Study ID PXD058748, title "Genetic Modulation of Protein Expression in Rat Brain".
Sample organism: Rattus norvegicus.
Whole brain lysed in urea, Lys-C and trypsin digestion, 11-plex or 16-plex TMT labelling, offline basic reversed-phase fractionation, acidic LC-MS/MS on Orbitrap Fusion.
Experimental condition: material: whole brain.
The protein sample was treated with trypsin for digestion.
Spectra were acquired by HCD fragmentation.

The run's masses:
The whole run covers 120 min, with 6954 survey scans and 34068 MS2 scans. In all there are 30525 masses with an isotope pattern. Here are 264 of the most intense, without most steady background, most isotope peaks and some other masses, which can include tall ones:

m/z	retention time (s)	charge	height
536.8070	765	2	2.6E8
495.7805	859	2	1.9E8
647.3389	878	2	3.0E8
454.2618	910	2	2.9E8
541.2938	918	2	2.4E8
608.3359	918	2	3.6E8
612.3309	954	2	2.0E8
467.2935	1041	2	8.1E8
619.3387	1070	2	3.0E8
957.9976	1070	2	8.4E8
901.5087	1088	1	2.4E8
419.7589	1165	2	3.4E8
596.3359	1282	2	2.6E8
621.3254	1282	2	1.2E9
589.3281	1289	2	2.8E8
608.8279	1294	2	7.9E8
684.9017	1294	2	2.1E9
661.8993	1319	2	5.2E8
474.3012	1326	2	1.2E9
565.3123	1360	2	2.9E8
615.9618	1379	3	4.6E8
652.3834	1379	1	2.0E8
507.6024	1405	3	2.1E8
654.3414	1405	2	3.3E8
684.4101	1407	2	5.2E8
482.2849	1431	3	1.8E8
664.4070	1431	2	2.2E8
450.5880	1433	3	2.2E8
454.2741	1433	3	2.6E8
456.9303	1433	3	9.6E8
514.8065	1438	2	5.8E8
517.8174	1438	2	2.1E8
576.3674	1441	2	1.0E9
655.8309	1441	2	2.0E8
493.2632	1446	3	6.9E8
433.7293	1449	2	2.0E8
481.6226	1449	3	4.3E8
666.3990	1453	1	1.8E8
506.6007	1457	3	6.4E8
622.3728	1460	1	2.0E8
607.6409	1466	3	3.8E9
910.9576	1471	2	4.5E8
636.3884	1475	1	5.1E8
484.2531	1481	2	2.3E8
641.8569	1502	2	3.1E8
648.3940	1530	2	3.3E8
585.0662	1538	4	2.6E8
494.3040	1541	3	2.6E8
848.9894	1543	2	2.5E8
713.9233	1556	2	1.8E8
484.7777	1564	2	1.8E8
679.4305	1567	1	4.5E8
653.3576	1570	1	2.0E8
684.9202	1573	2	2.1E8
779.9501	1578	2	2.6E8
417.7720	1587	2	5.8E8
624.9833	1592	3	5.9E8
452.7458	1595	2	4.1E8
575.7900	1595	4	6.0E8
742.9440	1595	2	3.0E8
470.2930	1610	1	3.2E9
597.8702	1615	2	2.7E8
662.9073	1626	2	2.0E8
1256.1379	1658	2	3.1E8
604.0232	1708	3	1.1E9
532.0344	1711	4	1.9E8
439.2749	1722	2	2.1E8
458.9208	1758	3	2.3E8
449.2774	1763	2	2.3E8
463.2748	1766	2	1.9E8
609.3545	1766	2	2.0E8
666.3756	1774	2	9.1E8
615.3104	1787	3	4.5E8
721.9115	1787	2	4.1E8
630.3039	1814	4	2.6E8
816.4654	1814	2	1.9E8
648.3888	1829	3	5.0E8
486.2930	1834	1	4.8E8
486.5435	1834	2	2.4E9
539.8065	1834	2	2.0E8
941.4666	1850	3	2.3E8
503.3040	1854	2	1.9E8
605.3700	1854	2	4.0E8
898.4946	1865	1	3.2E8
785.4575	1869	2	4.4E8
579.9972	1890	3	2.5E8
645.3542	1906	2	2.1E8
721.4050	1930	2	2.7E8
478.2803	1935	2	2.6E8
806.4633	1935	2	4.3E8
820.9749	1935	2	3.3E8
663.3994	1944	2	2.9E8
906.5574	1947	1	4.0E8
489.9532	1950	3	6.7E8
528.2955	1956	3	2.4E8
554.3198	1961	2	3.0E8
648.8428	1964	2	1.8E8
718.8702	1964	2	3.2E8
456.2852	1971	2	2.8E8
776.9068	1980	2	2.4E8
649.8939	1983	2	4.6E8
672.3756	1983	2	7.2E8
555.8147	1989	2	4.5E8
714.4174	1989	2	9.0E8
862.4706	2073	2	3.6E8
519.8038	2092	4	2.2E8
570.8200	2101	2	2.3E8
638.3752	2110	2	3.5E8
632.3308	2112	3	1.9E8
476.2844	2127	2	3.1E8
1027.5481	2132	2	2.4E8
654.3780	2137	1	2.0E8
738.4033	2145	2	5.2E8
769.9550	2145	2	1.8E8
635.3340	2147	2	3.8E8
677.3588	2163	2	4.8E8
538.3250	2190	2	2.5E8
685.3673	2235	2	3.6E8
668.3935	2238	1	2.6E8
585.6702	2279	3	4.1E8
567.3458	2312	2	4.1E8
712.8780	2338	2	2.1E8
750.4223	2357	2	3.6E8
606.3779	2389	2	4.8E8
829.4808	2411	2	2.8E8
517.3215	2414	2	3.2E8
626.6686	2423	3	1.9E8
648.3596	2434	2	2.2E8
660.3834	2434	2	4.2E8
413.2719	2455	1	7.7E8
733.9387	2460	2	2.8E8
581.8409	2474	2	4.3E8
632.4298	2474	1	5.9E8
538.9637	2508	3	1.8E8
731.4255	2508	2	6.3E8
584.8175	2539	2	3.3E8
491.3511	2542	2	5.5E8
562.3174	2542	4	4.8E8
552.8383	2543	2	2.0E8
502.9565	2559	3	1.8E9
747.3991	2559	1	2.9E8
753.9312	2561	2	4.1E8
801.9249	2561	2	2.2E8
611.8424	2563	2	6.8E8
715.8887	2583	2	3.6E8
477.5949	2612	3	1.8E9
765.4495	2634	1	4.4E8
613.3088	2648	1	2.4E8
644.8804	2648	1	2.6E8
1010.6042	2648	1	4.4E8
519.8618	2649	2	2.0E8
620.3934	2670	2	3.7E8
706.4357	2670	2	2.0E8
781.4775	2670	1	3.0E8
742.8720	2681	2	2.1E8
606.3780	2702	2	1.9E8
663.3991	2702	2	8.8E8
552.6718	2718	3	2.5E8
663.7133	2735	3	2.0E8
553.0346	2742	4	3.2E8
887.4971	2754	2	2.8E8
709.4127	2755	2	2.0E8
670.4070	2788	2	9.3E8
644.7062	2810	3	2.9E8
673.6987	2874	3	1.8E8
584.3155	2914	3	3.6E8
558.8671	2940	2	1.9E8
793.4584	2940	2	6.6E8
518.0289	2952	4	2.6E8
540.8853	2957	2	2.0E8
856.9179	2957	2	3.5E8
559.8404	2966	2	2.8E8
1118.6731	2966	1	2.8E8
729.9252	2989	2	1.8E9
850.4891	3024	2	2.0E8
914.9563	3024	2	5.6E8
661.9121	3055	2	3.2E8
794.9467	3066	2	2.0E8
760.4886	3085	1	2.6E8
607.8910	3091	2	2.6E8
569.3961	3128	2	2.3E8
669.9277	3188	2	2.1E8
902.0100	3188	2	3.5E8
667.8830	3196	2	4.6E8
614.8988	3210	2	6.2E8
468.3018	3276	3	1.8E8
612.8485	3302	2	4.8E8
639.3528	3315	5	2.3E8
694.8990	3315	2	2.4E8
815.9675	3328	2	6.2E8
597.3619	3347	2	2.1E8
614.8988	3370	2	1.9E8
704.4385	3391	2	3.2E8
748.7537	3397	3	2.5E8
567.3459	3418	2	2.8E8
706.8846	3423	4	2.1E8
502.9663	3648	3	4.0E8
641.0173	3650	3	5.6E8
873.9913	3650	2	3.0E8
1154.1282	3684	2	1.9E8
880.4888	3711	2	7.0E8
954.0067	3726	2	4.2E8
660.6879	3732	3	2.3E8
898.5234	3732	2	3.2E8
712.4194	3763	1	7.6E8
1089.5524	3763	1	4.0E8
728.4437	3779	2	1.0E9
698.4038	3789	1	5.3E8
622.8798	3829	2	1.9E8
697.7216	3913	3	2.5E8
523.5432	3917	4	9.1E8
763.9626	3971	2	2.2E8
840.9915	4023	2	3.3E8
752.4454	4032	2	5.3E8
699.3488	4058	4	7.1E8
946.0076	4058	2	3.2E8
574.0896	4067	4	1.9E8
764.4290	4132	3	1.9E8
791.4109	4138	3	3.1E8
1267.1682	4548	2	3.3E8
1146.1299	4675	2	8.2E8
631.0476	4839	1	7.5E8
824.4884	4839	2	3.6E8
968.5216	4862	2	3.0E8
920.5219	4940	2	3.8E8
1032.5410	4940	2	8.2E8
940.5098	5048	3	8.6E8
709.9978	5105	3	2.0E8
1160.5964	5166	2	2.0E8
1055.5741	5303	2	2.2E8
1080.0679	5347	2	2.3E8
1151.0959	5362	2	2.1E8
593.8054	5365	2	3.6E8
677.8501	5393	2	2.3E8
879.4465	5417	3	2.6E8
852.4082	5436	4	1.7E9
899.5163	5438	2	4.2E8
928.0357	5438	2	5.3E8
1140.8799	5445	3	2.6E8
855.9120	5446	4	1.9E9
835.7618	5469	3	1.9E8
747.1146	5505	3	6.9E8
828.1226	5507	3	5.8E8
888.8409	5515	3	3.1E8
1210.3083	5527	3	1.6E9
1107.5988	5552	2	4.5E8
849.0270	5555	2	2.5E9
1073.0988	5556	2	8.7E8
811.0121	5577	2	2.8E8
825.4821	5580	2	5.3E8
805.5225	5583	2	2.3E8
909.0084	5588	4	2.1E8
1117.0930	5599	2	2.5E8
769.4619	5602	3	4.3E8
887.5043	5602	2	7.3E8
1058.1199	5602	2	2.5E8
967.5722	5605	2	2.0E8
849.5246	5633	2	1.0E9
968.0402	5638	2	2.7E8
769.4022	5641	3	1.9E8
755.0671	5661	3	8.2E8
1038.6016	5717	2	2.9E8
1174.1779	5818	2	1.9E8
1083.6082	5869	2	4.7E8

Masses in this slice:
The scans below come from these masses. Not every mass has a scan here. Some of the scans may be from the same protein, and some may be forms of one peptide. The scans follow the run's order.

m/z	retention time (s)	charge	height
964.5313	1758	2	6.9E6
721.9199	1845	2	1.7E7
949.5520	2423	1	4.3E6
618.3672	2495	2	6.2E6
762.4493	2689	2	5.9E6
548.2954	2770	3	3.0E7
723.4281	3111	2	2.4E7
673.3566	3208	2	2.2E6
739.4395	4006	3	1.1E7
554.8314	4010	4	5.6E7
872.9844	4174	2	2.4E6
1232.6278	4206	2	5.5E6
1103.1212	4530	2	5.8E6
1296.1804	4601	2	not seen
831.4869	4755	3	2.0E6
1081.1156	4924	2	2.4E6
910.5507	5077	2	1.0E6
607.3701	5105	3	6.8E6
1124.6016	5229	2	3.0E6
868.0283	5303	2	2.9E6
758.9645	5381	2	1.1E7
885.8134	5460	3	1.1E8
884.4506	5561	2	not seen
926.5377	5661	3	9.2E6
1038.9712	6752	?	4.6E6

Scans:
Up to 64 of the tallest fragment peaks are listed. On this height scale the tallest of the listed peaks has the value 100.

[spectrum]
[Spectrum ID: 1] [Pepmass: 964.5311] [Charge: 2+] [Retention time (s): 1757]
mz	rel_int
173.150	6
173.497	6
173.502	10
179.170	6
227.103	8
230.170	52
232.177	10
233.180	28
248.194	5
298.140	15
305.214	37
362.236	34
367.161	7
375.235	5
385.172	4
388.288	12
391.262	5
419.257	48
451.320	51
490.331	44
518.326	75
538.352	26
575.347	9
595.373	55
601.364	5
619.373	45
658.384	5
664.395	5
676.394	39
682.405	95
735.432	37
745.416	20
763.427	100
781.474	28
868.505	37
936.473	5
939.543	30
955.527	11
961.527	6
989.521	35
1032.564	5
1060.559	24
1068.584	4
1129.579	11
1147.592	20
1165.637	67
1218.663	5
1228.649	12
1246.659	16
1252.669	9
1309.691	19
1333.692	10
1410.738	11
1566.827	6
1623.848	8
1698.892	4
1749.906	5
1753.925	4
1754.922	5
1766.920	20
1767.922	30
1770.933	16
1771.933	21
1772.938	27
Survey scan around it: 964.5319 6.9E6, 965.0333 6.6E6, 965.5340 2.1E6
Interpreted peaks:
mz,ion
227.103,internal-PE
298.140,internal-PEA
305.214,cleaved tag
362.236,b1
385.172,internal-SPEA
391.262,a2
419.257,b2
451.320,y1
490.331,a3
518.326,b3
538.352,y2
595.373,y3
601.364,b4-H2O
619.373,b4
658.384,b5-H2O
664.395,y4-H2O
676.394,b5
682.405,y4
735.432,a6
745.416,b6-H2O
763.427,b6
781.474,y5
868.505,y6
939.543,y7
955.527,p-H2O++
961.527,a8
989.521,b8
1032.564,a9
1060.559,b9
1068.584,y8
1129.579,b10-H2O
1147.592,b10
1165.637,y9
1218.663,a11
1228.649,b11-H2O
1246.659,b11
1252.669,y10
1309.691,y11
1333.692,b12
1410.738,y12
1566.827,y14
Putative peptide: (tmtpro)-GGVTGSPEASVSGSK(tmtpro), probability 0.99
Protein: AHNAK nucleoprotein (Ahnak, A0ABK0LFP9)

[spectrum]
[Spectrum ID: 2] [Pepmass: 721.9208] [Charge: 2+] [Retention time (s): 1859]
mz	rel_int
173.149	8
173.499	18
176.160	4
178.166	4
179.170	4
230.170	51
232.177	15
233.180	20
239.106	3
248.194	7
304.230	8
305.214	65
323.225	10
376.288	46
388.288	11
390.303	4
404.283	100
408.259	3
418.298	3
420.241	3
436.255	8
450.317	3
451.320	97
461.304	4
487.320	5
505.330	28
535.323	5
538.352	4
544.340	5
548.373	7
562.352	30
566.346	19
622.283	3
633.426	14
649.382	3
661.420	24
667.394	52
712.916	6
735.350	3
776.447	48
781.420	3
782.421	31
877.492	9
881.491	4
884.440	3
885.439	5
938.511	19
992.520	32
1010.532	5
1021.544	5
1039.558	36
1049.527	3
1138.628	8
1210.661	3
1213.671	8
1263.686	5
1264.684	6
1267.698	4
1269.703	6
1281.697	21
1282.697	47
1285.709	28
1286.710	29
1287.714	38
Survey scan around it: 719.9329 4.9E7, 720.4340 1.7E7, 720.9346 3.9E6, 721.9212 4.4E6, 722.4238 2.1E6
Interpreted peaks:
mz,ion
305.214,cleaved tag
376.288,a1
404.283,b1
451.320,y1
487.320,b2-H2O
505.330,b2
544.340,b3-H2O
562.352,b3
566.346,y2
633.426,a4
649.382,y3-H2O
661.420,b4
667.394,y3
712.916,p-H2O++
776.447,b5
782.421,y4
877.492,b6
881.491,y5
938.511,y6
992.520,b7
1021.544,y7-H2O
1039.558,y7
Putative peptide: (tmtpro)-VTGVDTDK(tmtpro), probability 0.99
Protein: Pyruvate dehydrogenase phosphatase regulatory subunit, mitochondrial (Pdpr, A0A8I5ZQQ3)

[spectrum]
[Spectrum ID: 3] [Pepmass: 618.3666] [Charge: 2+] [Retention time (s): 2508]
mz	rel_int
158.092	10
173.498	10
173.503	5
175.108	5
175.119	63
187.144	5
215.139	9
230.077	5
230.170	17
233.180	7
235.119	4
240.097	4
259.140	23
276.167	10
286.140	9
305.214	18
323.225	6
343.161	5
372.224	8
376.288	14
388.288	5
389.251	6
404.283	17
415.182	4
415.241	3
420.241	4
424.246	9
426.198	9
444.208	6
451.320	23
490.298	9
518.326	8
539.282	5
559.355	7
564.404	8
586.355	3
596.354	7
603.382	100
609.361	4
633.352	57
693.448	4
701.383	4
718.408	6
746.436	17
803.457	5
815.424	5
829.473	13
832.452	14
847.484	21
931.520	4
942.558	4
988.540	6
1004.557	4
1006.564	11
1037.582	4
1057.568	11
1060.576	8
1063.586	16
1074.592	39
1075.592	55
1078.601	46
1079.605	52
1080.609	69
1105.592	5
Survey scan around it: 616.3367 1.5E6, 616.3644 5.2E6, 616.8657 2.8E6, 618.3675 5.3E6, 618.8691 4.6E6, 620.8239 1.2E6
Interpreted peaks:
mz,ion
158.092,y1-NH3
175.119,y1
259.140,y2-NH3
276.167,y2
305.214,cleaved tag
343.161,internal-NID
372.224,y3-NH3
376.288,a1
389.251,y3
404.283,b1
444.208,internal-NIDT
490.298,y4
518.326,b2
609.361,p-H2O++
701.383,y6-NH3
718.408,y6
746.436,b4
815.424,y7-NH3
829.473,b5-H2O
832.452,y7
847.484,b5
942.558,b6-H2O
Putative peptide: (tmtpro)-VNIDTLTR, probability 0.50; (tmtpro)-NVDITLTR, probability 0.15; (tmtpro)-NVIDTLTR, probability 0.05

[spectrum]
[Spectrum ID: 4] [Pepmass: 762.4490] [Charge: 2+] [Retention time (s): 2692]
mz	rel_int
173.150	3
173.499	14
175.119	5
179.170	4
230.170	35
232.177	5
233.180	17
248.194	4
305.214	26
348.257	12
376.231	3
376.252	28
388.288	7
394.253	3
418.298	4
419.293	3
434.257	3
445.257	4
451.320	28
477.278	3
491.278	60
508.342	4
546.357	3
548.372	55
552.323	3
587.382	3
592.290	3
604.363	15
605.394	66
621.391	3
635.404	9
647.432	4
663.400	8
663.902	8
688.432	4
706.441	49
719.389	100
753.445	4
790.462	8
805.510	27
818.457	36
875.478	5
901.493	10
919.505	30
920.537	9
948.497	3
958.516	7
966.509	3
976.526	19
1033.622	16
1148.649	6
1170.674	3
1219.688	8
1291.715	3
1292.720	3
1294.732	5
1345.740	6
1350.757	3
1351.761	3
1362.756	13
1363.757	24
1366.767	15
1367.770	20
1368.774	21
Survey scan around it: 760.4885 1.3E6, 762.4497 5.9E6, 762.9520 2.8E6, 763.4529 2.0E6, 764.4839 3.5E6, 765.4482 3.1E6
Interpreted peaks:
mz,ion
305.214,cleaved tag
348.257,a1
376.252,b1
394.253,y5-H2O++
451.320,y1
491.278,b2
548.372,y2
587.382,y3-H2O
604.363,b3
605.394,y3
688.432,y4-H2O
706.441,y4
719.389,b4
753.445,p-H2O++
790.462,a5
805.510,y5
818.457,b5
901.493,b6-H2O
919.505,b6
920.537,y6
958.516,b7-H2O
976.526,b7
1033.622,y7
1148.649,y8
Putative peptide: (tmtpro)-ADLDVTGPK(tmtpro), probability 0.99
Protein: AHNAK nucleoprotein (Ahnak, A0ABK0LFP9)

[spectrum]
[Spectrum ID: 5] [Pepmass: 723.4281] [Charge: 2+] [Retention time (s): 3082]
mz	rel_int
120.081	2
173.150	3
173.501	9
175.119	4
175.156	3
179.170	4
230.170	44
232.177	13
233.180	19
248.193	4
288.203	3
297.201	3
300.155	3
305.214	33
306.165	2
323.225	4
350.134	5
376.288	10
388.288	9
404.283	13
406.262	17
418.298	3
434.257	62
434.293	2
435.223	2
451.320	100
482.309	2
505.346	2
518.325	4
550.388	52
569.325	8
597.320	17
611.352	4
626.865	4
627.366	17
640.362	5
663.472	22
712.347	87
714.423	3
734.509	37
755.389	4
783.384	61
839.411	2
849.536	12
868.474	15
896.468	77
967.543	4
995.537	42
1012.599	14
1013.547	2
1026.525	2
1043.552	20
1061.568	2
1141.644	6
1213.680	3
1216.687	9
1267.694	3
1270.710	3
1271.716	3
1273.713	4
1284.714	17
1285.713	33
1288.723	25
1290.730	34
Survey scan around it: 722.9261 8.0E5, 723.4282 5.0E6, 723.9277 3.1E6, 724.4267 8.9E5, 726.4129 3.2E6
Interpreted peaks:
mz,ion
300.155,internal-DAL
305.214,cleaved tag
350.134,internal-YDA
406.262,a1
434.257,b1
434.293,y1-NH3
451.320,y1
550.388,y2
569.325,a2
597.320,b2
663.472,y3
712.347,b3
714.423,p-H2O++
734.509,y4
755.389,a4
783.384,b4
849.536,y5
868.474,a5
896.468,b5
967.543,a6
995.537,b6
1012.599,y6
Putative peptide: (tmtpro)-EYDALVK(tmtpro), probability 0.99
Protein: Unconventional myosin-VI (Myo6, A0A8I6ACM8)

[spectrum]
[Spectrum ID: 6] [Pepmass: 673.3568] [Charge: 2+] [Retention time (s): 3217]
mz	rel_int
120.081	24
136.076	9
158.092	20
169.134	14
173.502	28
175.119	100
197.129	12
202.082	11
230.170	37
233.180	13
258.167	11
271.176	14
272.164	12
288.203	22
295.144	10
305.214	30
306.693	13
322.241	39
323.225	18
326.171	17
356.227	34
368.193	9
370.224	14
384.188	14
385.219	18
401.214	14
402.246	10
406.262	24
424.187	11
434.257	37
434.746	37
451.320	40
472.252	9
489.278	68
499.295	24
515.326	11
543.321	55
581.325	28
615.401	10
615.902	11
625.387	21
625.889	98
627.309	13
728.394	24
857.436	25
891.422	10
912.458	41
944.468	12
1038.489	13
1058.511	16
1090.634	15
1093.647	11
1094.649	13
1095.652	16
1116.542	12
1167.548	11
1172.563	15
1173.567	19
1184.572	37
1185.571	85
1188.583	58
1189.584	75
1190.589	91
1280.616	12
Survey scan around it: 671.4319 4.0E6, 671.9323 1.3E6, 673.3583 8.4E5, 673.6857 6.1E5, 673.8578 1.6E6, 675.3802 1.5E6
Interpreted peaks:
mz,ion
120.081,imm F
158.092,y1-NH3
175.119,y1
271.176,y2-NH3
288.203,y2
305.214,cleaved tag
385.219,y3-NH3
402.246,y3
406.262,a1
424.187,internal-FFE
434.257,b1
472.252,y4-NH3
489.278,y4
581.325,b2
728.394,b3
857.436,b4
912.458,y7
944.468,b5
1058.511,b6
Putative peptide: (tmtpro)-EFFESNIR, probability 0.99
Protein: Tetraspanin (Tspan14, D4A0Z1)

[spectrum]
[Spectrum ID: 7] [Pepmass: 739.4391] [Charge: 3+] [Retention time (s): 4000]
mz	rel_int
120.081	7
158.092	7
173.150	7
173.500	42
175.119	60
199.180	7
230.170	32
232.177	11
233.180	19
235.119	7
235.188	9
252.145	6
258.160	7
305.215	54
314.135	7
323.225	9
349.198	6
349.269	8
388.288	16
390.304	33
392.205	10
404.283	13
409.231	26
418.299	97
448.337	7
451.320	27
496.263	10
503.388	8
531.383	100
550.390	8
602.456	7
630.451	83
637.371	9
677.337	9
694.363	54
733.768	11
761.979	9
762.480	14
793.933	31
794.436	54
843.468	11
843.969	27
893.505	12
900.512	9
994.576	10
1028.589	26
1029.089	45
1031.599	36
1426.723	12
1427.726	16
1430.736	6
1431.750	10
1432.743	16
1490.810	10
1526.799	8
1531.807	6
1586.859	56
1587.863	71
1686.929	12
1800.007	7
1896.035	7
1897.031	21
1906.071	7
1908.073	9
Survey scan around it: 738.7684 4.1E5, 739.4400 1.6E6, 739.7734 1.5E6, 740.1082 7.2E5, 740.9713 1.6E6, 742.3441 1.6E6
Interpreted peaks:
mz,ion
120.081,imm F
158.092,y1-NH3
175.119,y1
235.119,internal-PH
305.215,cleaved tag
314.135,internal-PSE
390.304,a1
392.205,y3-NH3
409.231,y3
418.299,b1
496.263,y4
503.388,a2
531.383,b2
602.456,a3
630.451,b3
637.371,y8++
677.337,y6-NH3
694.363,y6
733.768,p-NH3+++
761.979,b8++
762.480,b8++ isotope
793.933,y11++
794.436,y11++ isotope
843.468,y12++
893.505,internal-PSEFK(tmtpro)
1586.859,y11
1587.863,y11 isotope
Putative peptide: (tmtpro)-LIVPSEFK(tmtpro)PTSPHR, probability 0.99
Protein: Isoform 3 of Electrogenic sodium bicarbonate cotransporter 1 (Slc4a4, Q9JI66-3) (or a close relative)

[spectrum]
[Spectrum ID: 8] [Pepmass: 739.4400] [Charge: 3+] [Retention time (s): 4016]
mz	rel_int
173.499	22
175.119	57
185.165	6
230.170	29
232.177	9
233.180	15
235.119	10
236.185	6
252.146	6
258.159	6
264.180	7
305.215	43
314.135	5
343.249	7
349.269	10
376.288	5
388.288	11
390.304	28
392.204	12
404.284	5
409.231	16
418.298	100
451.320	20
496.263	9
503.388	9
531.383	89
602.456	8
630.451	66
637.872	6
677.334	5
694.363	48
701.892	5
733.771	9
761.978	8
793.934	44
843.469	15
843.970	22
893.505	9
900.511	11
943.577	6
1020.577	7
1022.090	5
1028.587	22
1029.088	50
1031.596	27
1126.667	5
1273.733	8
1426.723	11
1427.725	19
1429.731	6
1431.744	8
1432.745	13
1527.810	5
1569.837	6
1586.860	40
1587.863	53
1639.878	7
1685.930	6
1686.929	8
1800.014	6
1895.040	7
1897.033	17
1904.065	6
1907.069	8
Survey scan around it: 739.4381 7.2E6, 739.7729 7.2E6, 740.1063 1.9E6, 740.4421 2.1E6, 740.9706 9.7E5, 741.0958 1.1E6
Same precursor as scan 7 and at about the same time. Recurring here: that scan's b8++, y1, y3, y4, y6, y11, y11++ and y12++.
Interpreted peaks:
mz,ion
175.119,y1
235.119,internal-PH
305.215,cleaved tag
314.135,internal-PSE
390.304,a1
392.204,y3-NH3
409.231,y3
418.298,b1
496.263,y4
503.388,a2
531.383,b2
602.456,a3
630.451,b3
677.334,y6-NH3
694.363,y6
701.892,y9++
733.771,p-NH3+++
761.978,b8++
793.934,y11++
843.469,y12++
843.970,y12++ isotope
893.505,internal-PSEFK(tmtpro)
943.577,b6
1126.667,y7
1273.733,y8
1569.837,y11-NH3
1586.860,y11
1587.863,y11 isotope
1685.930,y12
1686.929,y12 isotope
Putative peptide: (tmtpro)-LIVPSEFK(tmtpro)PTSPHR, probability 0.99
Protein: Isoform 3 of Electrogenic sodium bicarbonate cotransporter 1 (Slc4a4, Q9JI66-3) (or a close relative)

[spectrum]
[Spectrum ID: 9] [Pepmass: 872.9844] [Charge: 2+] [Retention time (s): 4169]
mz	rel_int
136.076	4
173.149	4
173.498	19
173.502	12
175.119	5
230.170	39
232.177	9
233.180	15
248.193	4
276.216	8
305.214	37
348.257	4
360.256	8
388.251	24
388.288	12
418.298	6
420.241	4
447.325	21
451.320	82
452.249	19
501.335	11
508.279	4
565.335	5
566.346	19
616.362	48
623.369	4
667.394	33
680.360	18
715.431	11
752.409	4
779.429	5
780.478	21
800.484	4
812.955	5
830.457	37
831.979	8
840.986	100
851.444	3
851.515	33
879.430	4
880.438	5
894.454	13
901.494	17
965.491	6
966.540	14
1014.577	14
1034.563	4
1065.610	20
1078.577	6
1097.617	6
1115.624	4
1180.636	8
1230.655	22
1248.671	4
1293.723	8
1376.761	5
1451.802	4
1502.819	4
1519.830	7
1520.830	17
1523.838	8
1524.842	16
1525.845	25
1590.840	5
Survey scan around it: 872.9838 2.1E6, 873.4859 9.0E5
Interpreted peaks:
mz,ion
305.214,cleaved tag
451.320,y1
452.249,b1
501.335,b2-CH4SO
565.335,b2
566.346,y2
616.362,b3-CH4SO
667.394,y3
680.360,b3
715.431,b4-CH4SO
779.429,b4
780.478,y4
830.457,b5-CH4SO
840.986,p-CH4SO++
851.515,y5
894.454,b5
901.494,b6-CH4SO
965.491,b6
966.540,y6
1014.577,b7-CH4SO
1065.610,y7
1078.577,b7
1115.624,b8-CH4SO
1180.636,y8
1230.655,b9-CH4SO
1293.723,y9
Putative peptide: (tmtpro)-M(ox)IDVDALTDK(tmtpro), probability 0.99
Protein: Xaa-Pro aminopeptidase 1 (Xpnpep1, O54975)

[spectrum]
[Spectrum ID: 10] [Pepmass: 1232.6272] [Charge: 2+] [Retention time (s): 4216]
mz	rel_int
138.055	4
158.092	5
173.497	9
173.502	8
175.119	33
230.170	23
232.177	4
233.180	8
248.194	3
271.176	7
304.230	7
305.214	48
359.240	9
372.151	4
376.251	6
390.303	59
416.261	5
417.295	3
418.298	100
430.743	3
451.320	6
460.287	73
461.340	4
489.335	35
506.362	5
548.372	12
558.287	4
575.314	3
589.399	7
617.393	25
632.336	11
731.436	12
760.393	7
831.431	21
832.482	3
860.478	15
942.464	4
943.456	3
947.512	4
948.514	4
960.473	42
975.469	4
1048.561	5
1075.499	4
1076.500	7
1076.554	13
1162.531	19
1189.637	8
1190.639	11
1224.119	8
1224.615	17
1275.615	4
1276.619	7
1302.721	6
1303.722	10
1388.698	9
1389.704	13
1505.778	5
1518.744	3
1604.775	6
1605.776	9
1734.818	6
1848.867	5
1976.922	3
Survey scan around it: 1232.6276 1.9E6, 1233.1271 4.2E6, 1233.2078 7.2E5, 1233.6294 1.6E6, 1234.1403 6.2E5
Interpreted peaks:
mz,ion
158.092,y1-NH3
175.119,y1
271.176,y2-NH3
305.214,cleaved tag
359.240,y3
372.151,internal-QNE
390.303,a1
418.298,b1
460.287,y4
461.340,a2
489.335,b2
558.287,y5-NH3
575.314,y5
589.399,a3
617.393,b3
632.336,y6
731.436,b4
760.393,y7
831.431,y8
832.482,a5
860.478,b5
942.464,y9-H2O
943.456,y9-NH3
947.512,b6
948.514,b6 isotope
960.473,y9
1048.561,a7
1075.499,y10
1076.554,b7
1162.531,y11
1189.637,b8
1190.639,b8 isotope
1224.119,p-NH3++
1224.615,p-NH3++ isotope
1275.615,y12
1276.619,y12 isotope
1302.721,b9
1303.722,b9 isotope
1388.698,y13
1389.704,y13 isotope
1604.775,y15
1605.776,y15 isotope
Putative peptide: (tmtpro)-IAQNESELISDEAQGDTALR, probability 0.99
Protein: Unconventional myosin-VI (Myo6, A0A8I6ACM8)

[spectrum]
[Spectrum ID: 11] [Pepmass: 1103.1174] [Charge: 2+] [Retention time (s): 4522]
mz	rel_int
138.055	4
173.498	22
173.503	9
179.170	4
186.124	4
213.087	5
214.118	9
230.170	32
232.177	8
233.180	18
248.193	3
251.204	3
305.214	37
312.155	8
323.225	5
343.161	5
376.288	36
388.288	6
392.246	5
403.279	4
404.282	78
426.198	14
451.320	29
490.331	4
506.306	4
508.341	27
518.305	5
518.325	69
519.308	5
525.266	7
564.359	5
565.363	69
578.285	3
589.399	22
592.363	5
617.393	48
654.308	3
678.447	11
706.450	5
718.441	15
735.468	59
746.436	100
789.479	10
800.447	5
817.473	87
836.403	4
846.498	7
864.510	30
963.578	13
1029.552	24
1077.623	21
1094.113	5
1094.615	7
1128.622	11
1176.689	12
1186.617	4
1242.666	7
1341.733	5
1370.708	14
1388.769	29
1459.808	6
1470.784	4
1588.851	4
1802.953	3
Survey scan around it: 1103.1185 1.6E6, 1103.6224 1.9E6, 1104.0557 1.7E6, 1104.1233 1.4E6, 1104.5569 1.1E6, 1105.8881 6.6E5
Interpreted peaks:
mz,ion
186.124,internal-NV-CO
213.087,internal-PD
214.118,internal-NV
305.214,cleaved tag
312.155,internal-PDV
343.161,internal-NVE
376.288,a1
404.282,b1
426.198,internal-PDVN
451.320,y1
490.331,a2
508.341,y2
518.325,b2
525.266,internal-PDVNV
565.363,y3
589.399,a3
617.393,b3
654.308,internal-PDVNVE
678.447,y4
718.441,y5-NH3
735.468,y5
746.436,b4
789.479,a5
800.447,b5-NH3
817.473,b5
846.498,y6-H2O
864.510,y6
963.578,y7
1029.552,b7
1077.623,y8
1094.113,p-H2O++
1094.615,p-NH3++
1128.622,b8
1176.689,y9
1242.666,b9
1341.733,b10
1388.769,y11
1459.808,y12
1470.784,b11
1588.851,y13
Putative peptide: (tmtpro)-VNVEAPDVNVEGLGGK(tmtpro), probability 0.99
Protein: AHNAK nucleoprotein (Ahnak, A0ABK0LFP9)

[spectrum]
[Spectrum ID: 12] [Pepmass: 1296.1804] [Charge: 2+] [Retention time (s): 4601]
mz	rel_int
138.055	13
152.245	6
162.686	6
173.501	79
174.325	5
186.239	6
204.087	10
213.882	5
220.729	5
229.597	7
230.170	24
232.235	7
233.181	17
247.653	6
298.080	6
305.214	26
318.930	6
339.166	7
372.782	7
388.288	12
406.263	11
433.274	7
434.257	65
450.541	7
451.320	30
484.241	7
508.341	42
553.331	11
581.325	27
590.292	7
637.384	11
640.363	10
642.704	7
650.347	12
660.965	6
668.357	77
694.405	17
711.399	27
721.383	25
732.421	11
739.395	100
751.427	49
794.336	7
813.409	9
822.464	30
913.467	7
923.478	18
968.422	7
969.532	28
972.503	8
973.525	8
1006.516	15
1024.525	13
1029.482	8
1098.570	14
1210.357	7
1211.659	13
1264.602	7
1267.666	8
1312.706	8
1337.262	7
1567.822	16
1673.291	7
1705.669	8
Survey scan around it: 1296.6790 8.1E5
Interpreted peaks:
mz,ion
305.214,cleaved tag
406.263,a1
434.257,b1
451.320,y1
484.241,internal-PSTPT
508.341,y2
553.331,a2
581.325,b2
637.384,y3
640.363,a3
650.347,b3-H2O
668.357,b3
694.405,y4
711.399,a4
721.383,b4-H2O
739.395,b4
751.427,y5
822.464,y6
923.478,b6
969.532,y7
1006.516,b7-H2O
1024.525,b7
1098.570,y8
1211.659,y9
1312.706,y10
1567.822,y13
Putative peptide: (tmtpro)-EFSAPSTPTGTLEFAGGEGK(tmtpro), probability 0.99
Protein: AHNAK nucleoprotein (Ahnak, A0ABK0LFP9)

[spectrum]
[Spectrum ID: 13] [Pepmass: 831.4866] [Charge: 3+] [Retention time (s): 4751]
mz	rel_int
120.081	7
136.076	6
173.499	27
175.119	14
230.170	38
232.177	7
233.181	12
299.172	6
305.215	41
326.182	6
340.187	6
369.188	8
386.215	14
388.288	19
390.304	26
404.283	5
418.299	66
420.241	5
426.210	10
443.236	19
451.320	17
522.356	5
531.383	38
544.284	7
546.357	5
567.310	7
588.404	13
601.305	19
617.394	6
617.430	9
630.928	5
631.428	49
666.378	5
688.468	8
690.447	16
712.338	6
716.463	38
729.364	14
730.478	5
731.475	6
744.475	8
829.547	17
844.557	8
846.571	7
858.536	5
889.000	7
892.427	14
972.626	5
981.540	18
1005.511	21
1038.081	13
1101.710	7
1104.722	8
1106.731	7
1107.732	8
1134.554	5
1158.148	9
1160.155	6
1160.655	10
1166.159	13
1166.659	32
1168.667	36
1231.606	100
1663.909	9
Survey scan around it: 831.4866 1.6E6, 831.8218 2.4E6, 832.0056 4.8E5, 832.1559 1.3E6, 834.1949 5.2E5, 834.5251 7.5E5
Interpreted peaks:
mz,ion
136.076,imm Y
175.119,y1
299.172,internal-IGQ
305.215,cleaved tag
340.187,internal-PEL
369.188,y4-NH3
386.215,y4
390.304,a1
418.299,b1
426.210,y5-NH3
443.236,y5
531.383,b2
544.284,y6
588.404,b3
601.305,y7
631.428,b6++
688.468,a4
712.338,y8-NH3
716.463,b4
729.364,y8
731.475,internal-GQIK(tmtpro)
744.475,b8++
829.547,b5
889.000,y14++
892.427,y9
981.540,y16++
1005.511,y10
1038.081,y17++
1134.554,y11
1231.606,y12
1663.909,y13
Putative peptide: (tmtpro)-LIGQIK(tmtpro)PELYQGTGPGGR, probability 0.99
Protein: Synaptotagmin-3 (Syt3, P40748)

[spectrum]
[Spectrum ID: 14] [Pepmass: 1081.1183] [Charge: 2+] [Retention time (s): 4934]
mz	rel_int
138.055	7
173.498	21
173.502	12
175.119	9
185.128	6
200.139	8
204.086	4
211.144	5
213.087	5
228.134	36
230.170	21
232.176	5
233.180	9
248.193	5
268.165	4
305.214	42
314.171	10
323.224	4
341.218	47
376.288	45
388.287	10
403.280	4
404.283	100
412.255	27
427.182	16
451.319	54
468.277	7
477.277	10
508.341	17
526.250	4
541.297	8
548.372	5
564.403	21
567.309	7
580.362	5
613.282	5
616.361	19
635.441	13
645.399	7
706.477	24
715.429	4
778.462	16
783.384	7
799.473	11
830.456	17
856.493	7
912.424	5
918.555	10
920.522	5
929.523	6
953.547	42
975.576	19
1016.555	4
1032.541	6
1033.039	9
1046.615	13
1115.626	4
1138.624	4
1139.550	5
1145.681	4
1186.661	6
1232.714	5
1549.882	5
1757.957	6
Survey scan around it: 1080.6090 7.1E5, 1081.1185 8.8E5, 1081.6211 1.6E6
Interpreted peaks:
mz,ion
185.128,internal-AL
213.087,internal-PD
228.134,internal-VAG
305.214,cleaved tag
314.171,internal-VDV
376.288,a1
404.283,b1
427.182,internal-PDVD
451.319,y1
526.250,internal-PDVDV
564.403,y2
613.282,internal-PDVDVS
616.361,b3
635.441,y3
706.477,y4
715.429,b4
830.456,b5
918.555,y6
929.523,b6
975.576,y7
1016.555,b7
1046.615,y8
1115.626,b8
1145.681,y9
1186.661,b9
1232.714,y10
1757.957,y15
Putative peptide: (tmtpro)-VPDVDVSVAGPDAALK(tmtpro), probability 0.99
Protein: AHNAK nucleoprotein (Ahnak, A0ABK0LFP9)

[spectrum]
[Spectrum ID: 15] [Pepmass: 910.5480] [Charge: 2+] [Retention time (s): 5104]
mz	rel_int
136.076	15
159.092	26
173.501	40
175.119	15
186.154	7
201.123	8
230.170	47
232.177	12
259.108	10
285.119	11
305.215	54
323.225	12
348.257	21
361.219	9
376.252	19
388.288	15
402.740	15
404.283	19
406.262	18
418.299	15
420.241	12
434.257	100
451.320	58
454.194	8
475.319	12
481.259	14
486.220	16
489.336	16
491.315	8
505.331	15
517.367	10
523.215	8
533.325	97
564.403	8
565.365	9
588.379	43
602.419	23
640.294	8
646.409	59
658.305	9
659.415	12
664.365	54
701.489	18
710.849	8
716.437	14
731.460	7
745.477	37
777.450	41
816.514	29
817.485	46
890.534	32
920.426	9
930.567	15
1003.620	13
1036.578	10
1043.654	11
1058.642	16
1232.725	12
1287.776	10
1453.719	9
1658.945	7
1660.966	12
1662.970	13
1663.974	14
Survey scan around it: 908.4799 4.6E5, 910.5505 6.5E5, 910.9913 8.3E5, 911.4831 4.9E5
Interpreted peaks:
mz,ion
305.215,cleaved tag
406.262,a1
434.257,b1
451.320,y1
505.331,a2
533.325,b2
588.379,y2
659.415,y3
664.365,b3
716.437,y4
777.450,b4
817.485,y5
890.534,b5
930.567,y6
1003.620,b6
1043.654,y7
1232.725,b9
1287.776,y9
Putative peptide: (tmtpro)-EVMILITGAHK(tmtpro), probability 0.99
Protein: Glucosamine-6-phosphate isomerase (Gnpda1, A0A8I6AB87)

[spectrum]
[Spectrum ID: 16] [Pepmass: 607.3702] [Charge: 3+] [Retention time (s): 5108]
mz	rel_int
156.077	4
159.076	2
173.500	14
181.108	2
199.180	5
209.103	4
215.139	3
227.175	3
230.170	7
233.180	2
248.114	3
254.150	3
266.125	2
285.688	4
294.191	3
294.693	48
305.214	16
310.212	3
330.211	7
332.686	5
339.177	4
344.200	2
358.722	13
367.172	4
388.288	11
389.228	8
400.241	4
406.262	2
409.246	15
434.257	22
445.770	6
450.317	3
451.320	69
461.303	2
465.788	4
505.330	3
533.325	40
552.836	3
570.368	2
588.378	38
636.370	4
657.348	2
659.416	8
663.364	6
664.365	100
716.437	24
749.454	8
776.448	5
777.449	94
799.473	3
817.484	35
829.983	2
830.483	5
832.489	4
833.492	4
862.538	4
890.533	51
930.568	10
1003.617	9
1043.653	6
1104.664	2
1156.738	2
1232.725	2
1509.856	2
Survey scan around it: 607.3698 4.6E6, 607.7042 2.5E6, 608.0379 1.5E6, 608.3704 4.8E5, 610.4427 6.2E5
The same neutral mass as scan 15, in a different charge state and at about the same time. Recurring here: scan 15's b9, y1, y2, y3, y4, y5, y6 and y7.
Interpreted peaks:
mz,ion
159.076,internal-TG
181.108,internal-AH-CO
199.180,internal-IL-CO
209.103,internal-AH
215.139,internal-IT
227.175,internal-IL
266.125,internal-GAH
294.693,y2++
305.214,cleaved tag
330.211,y3++
344.200,internal-VMI
358.722,y4++
367.172,internal-TGAH
400.241,y5-H2O++
406.262,a1
409.246,y5++
434.257,b1
451.320,y1
465.788,y6++
505.330,a2
533.325,b2
570.368,y2-H2O
588.378,y2
636.370,a3
659.416,y3
664.365,b3
716.437,y4
749.454,a4
777.449,b4
799.473,y5-H2O
817.484,y5
862.538,a5
890.533,b5
930.568,y6
1003.617,b6
1043.653,y7
1104.664,b7
1156.738,y8
1232.725,b9
Putative peptide: (tmtpro)-EVMILITGAHK(tmtpro), probability 0.99
Protein: Glucosamine-6-phosphate isomerase (Gnpda1, A0A8I6AB87)

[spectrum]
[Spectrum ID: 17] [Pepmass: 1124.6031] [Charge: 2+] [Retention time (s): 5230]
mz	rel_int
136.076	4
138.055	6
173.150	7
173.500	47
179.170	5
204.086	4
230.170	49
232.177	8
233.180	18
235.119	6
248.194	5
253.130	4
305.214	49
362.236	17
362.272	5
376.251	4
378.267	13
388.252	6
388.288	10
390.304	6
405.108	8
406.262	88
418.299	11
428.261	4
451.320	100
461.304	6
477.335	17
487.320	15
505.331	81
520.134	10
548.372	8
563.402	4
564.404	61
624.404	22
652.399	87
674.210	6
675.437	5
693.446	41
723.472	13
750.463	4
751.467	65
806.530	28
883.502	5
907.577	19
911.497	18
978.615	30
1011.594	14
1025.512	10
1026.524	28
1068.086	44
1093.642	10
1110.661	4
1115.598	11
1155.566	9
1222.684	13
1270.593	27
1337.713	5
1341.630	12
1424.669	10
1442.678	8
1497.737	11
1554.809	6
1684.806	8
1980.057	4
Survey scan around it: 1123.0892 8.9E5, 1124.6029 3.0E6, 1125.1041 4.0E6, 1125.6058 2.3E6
Interpreted peaks:
mz,ion
305.214,cleaved tag
378.267,a1
405.108,internal-C(cam)DE
406.262,b1
451.320,y1
477.335,a2
487.320,b2-H2O
505.331,b2
520.134,internal-C(cam)DED
564.404,y2
624.404,a3
652.399,b3
675.437,y3-H2O
693.446,y3
723.472,a4
751.467,b4
806.530,y4
883.502,a5
907.577,y5
911.497,b5
978.615,y6
1026.524,b6
1093.642,y7
1115.598,p-H2O++
1155.566,b7
1222.684,y8
1270.593,b8
1337.713,y9
1341.630,b9
1424.669,b10-H2O
1442.678,b10
1497.737,y10
1684.806,b12
Putative peptide: (tmtpro)-TVFVC(cam)DEDATLELK(tmtpro), probability 0.99
Protein: Glucosamine-6-phosphate isomerase (Gnpda1, A0A8I6AB87)

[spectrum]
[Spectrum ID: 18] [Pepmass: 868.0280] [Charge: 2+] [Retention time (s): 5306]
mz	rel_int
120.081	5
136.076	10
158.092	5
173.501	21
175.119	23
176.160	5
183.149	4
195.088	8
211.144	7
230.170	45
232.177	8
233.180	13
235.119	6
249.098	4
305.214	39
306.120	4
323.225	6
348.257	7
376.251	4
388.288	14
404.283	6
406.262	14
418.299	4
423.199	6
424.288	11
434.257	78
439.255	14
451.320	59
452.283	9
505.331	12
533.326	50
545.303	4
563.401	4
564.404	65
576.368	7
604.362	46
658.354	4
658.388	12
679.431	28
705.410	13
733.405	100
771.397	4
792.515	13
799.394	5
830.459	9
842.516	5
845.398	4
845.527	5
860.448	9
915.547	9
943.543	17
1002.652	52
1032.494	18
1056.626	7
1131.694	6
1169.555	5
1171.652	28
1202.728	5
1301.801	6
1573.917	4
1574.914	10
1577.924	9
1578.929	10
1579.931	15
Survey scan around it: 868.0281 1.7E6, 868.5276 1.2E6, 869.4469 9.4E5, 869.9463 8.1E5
Interpreted peaks:
mz,ion
183.149,internal-PL-CO
211.144,internal-PL
305.214,cleaved tag
406.262,a1
434.257,b1
439.255,internal-PLLD
451.320,y1
505.331,a2
533.326,b2
564.404,y2
576.368,a3
604.362,b3
679.431,y3
705.410,a4
733.405,b4
792.515,y4
830.459,b5
915.547,a6
943.543,b6
1002.652,y6
1056.626,b7
1131.694,y7
1171.652,b8
1202.728,y8
1301.801,y9
Putative peptide: (tmtpro)-EVAEPLLDLK(tmtpro), probability 0.99
Protein: Formin homology 2 domain containing 3 (Fhod3, F1LRX2)

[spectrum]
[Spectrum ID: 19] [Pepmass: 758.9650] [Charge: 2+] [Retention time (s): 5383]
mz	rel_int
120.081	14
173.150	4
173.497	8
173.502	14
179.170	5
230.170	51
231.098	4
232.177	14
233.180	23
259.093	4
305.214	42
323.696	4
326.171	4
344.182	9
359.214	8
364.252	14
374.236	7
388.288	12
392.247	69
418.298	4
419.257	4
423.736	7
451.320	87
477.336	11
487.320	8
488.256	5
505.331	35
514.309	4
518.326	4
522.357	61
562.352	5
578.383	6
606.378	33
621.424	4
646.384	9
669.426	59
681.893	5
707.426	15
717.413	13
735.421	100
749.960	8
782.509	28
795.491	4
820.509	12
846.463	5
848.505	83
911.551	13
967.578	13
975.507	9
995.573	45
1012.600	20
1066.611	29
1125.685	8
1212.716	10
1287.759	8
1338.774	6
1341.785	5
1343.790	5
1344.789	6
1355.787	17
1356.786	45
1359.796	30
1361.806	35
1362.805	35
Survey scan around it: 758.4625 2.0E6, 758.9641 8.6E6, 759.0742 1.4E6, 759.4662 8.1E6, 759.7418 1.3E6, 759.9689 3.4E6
Interpreted peaks:
mz,ion
120.081,imm F
231.098,internal-TE
305.214,cleaved tag
326.171,internal-LTE-H2O
344.182,internal-LTE
364.252,a1
392.247,b1
451.320,y1
477.336,a2
487.320,b2-H2O
505.331,b2
522.357,y2
578.383,a3
606.378,b3
669.426,y3
707.426,a4
717.413,b4-H2O
735.421,b4
749.960,p-H2O++
782.509,y4
820.509,a5
848.505,b5
911.551,y5
967.578,a6
995.573,b6
1012.600,y6
1066.611,b7
1125.685,y7
Putative peptide: (tmtpro)-SLTELFAK(tmtpro), probability 0.99
Protein: CCA tRNA nucleotidyltransferase 1, mitochondrial (Trnt1, Q4VBH2)
Further peaks fit a co-eluting peptide: (tmtpro)-NVQAEEMVEFSSGLK(tmtpro), 3+, precursor 759.41. Ions: b2 518.326, y3 621.424, b3 646.384, y5 795.491, b5 846.463, b6 975.507

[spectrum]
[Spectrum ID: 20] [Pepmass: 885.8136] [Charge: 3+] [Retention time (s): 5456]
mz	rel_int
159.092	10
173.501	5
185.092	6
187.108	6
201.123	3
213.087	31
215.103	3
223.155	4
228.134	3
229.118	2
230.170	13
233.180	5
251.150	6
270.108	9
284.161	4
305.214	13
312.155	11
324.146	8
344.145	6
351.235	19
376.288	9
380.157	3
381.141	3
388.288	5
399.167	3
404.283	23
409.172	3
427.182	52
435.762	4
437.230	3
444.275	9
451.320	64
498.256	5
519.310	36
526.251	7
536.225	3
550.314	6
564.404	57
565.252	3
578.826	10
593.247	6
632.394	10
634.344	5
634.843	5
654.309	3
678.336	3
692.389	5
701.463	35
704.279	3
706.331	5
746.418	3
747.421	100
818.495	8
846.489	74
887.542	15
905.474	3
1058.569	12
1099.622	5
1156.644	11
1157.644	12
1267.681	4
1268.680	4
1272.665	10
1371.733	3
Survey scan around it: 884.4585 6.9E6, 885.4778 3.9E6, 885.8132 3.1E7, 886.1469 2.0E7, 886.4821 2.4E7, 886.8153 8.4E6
Interpreted peaks:
mz,ion
159.092,imm W
185.092,internal-PD-CO
187.108,internal-DV-CO
201.123,internal-DI-CO
213.087,internal-PD
215.103,internal-DV
223.155,internal-HL-CO
228.134,internal-VQ
229.118,internal-DI
251.150,internal-HL
270.108,internal-GPD
305.214,cleaved tag
312.155,internal-DVP
324.146,internal-WH
344.145,internal-DID
351.235,y3++
376.288,a1
399.167,internal-PDW
404.283,b1
427.182,internal-DVPD
435.762,y4-NH3++
437.230,internal-WHL
444.275,y4++
451.320,y1
519.310,b2
526.251,internal-PDVDV
536.225,internal-PDWH
550.314,y6++
564.404,y2
578.826,y7++
632.394,b3
634.344,y8-NH3++
634.843,y8-NH3++ isotope
654.309,internal-PDVDVQ
692.389,y9++
701.463,y3
747.421,b4
818.495,a5
846.489,b5
887.542,y4
905.474,y13++
1058.569,b7
1099.622,y6
1156.644,y7
1157.644,b8
1267.681,y8-NH3
1268.680,y8-NH3 isotope
1272.665,b9
1371.733,b10
Putative peptide: (tmtpro)-VDIDVPDVDVQGPDWHLK(tmtpro), probability 0.99
Protein: AHNAK nucleoprotein (Ahnak, A0ABK0LFP9)

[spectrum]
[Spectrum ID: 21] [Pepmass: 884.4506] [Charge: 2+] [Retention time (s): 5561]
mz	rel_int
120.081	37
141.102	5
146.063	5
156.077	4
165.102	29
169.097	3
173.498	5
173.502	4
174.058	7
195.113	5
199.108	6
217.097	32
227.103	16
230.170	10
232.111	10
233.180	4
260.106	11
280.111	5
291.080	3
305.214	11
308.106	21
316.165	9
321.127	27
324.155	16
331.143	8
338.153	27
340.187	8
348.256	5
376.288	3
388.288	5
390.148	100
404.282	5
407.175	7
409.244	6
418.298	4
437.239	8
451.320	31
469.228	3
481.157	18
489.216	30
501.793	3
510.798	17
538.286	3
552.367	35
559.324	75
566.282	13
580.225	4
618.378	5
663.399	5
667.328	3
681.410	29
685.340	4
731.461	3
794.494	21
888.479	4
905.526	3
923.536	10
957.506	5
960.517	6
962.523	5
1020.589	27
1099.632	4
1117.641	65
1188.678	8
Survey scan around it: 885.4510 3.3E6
Interpreted peaks:
mz,ion
120.081,imm F
141.102,internal-AP-CO
146.063,a1
169.097,internal-AP
174.058,b1
195.113,internal-PP
199.108,internal-PE-CO
227.103,internal-PE
232.111,internal-C(cam)V-CO
260.106,internal-C(cam)V
280.111,internal-FC(cam)-CO
305.214,cleaved tag
308.106,internal-FC(cam)
321.127,b2
324.155,internal-PPE
331.143,internal-C(cam)VA
340.187,internal-PEL
407.175,internal-FC(cam)V
437.239,internal-PPEL
451.320,y1
469.228,internal-PELE
481.157,b3
501.793,y6-H2O++
510.798,y6++
552.367,y2
559.324,y7++
566.282,internal-PPELE
580.225,b4
663.399,y3-H2O
667.328,internal-PPELET
681.410,y3
794.494,y4
905.526,y5-H2O
923.536,y5
1020.589,y6
1099.632,y7-H2O
1117.641,y7
1188.678,y8
Putative peptide: (ac)-MFC(cam)VAPPELETK(tmtpro), probability 0.99
Protein: Phosphoribosyl pyrophosphate synthase-associated protein 2 (Prpsap2, O08618)

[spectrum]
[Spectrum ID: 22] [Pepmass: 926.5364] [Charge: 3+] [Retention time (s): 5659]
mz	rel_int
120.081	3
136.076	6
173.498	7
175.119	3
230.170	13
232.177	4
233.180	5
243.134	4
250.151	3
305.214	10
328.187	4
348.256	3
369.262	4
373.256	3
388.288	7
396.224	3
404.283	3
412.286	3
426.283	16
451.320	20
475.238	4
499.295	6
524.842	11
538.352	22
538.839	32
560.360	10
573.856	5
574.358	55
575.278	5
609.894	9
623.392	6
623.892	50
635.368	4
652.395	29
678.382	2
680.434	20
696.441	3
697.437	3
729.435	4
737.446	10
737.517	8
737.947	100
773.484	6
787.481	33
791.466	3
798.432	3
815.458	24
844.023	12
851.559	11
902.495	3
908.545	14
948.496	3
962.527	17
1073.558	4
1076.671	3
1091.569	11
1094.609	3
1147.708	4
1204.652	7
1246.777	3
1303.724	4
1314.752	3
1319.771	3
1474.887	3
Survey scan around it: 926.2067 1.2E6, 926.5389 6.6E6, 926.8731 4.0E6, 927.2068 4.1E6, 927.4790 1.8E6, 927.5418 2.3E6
Interpreted peaks:
mz,ion
120.081,imm F
136.076,imm Y
243.134,internal-LE
305.214,cleaved tag
328.187,internal-VLD
369.262,b1++
396.224,internal-PQAV
426.283,b2++
451.320,y1
538.352,y2
538.839,b4++
574.358,b5++
623.892,b6++
635.368,y3-NH3
652.395,y3
680.434,b7++
729.435,b8-NH3++
737.517,b1
737.947,b8++
787.481,b9++
798.432,y4-NH3
815.458,y4
844.023,b10++
851.559,b2
908.545,b11++
962.527,y5
1073.558,y6-H2O
1076.671,b4
1091.569,y6
1147.708,b5
1204.652,y7
1246.777,b6
1303.724,y8
1474.887,b8
Putative peptide: (tmtpro)-K(tmtpro)NPQAVLDVLEFYNSK(tmtpro), probability 0.99
Protein: Serine/threonine-protein kinase PAK 1 (Pak1, P35465)

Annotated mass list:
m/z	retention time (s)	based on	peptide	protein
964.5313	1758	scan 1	(tmtpro)-GGVTGSPEASVSGSK(tmtpro)	Ahnak
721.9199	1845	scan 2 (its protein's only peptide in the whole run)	(tmtpro)-VTGVDTDK(tmtpro)	Pdpr (rests on one peptide)
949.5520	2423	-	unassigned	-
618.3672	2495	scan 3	(tmtpro)-VNIDTLTR (uncertain)	-
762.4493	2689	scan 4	(tmtpro)-ADLDVTGPK(tmtpro)	Ahnak
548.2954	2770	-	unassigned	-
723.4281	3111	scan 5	(tmtpro)-EYDALVK(tmtpro)	Myo6
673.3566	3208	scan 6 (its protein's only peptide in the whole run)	(tmtpro)-EFFESNIR	Tspan14 (rests on one peptide)
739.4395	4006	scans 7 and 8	(tmtpro)-LIVPSEFK(tmtpro)PTSPHR	Slc4a4 (or a close relative)
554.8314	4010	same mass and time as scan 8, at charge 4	(tmtpro)-LIVPSEFK(tmtpro)PTSPHR	Slc4a4 (or a close relative)
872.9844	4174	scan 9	(tmtpro)-M(ox)IDVDALTDK(tmtpro)	Xpnpep1
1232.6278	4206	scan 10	(tmtpro)-IAQNESELISDEAQGDTALR	Myo6
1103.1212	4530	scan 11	(tmtpro)-VNVEAPDVNVEGLGGK(tmtpro)	Ahnak
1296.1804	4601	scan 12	(tmtpro)-EFSAPSTPTGTLEFAGGEGK(tmtpro)	Ahnak
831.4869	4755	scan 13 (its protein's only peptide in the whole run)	(tmtpro)-LIGQIK(tmtpro)PELYQGTGPGGR	Syt3 (rests on one peptide)
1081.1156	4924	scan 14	(tmtpro)-VPDVDVSVAGPDAALK(tmtpro)	Ahnak
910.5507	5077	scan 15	(tmtpro)-EVMILITGAHK(tmtpro)	Gnpda1
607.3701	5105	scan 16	(tmtpro)-EVMILITGAHK(tmtpro)	Gnpda1
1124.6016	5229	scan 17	(tmtpro)-TVFVC(cam)DEDATLELK(tmtpro)	Gnpda1
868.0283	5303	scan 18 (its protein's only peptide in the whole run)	(tmtpro)-EVAEPLLDLK(tmtpro)	Fhod3 (rests on one peptide)
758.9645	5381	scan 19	(tmtpro)-SLTELFAK(tmtpro)	Trnt1
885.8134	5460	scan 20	(tmtpro)-VDIDVPDVDVQGPDWHLK(tmtpro)	Ahnak
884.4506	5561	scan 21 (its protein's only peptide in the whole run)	(ac)-MFC(cam)VAPPELETK(tmtpro)	Prpsap2 (rests on one peptide)
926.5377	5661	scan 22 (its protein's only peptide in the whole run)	(tmtpro)-K(tmtpro)NPQAVLDVLEFYNSK(tmtpro)	Pak1 (rests on one peptide)
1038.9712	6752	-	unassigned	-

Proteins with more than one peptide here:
- Scans 1, 4, 11, 12, 14 and 20: 6 peptides of AHNAK nucleoprotein (Ahnak, A0ABK0LFP9). These scans cover residues 696-711, 1387-1404, 4082-4090, 4859-4874, 5521-5535 and 5583-5602 of its 5678 residues.
- Scans 5 and 10: 2 peptides of Unconventional myosin-VI (Myo6, A0A8I6ACM8). These scans cover residues 898-904 and 1016-1035 of its 1294 residues.
- Scans 15, 16 and 17: 2 peptides of Glucosamine-6-phosphate isomerase (Gnpda1, A0A8I6AB87). These scans cover residues 297-307 and 334-347 of its 388 residues.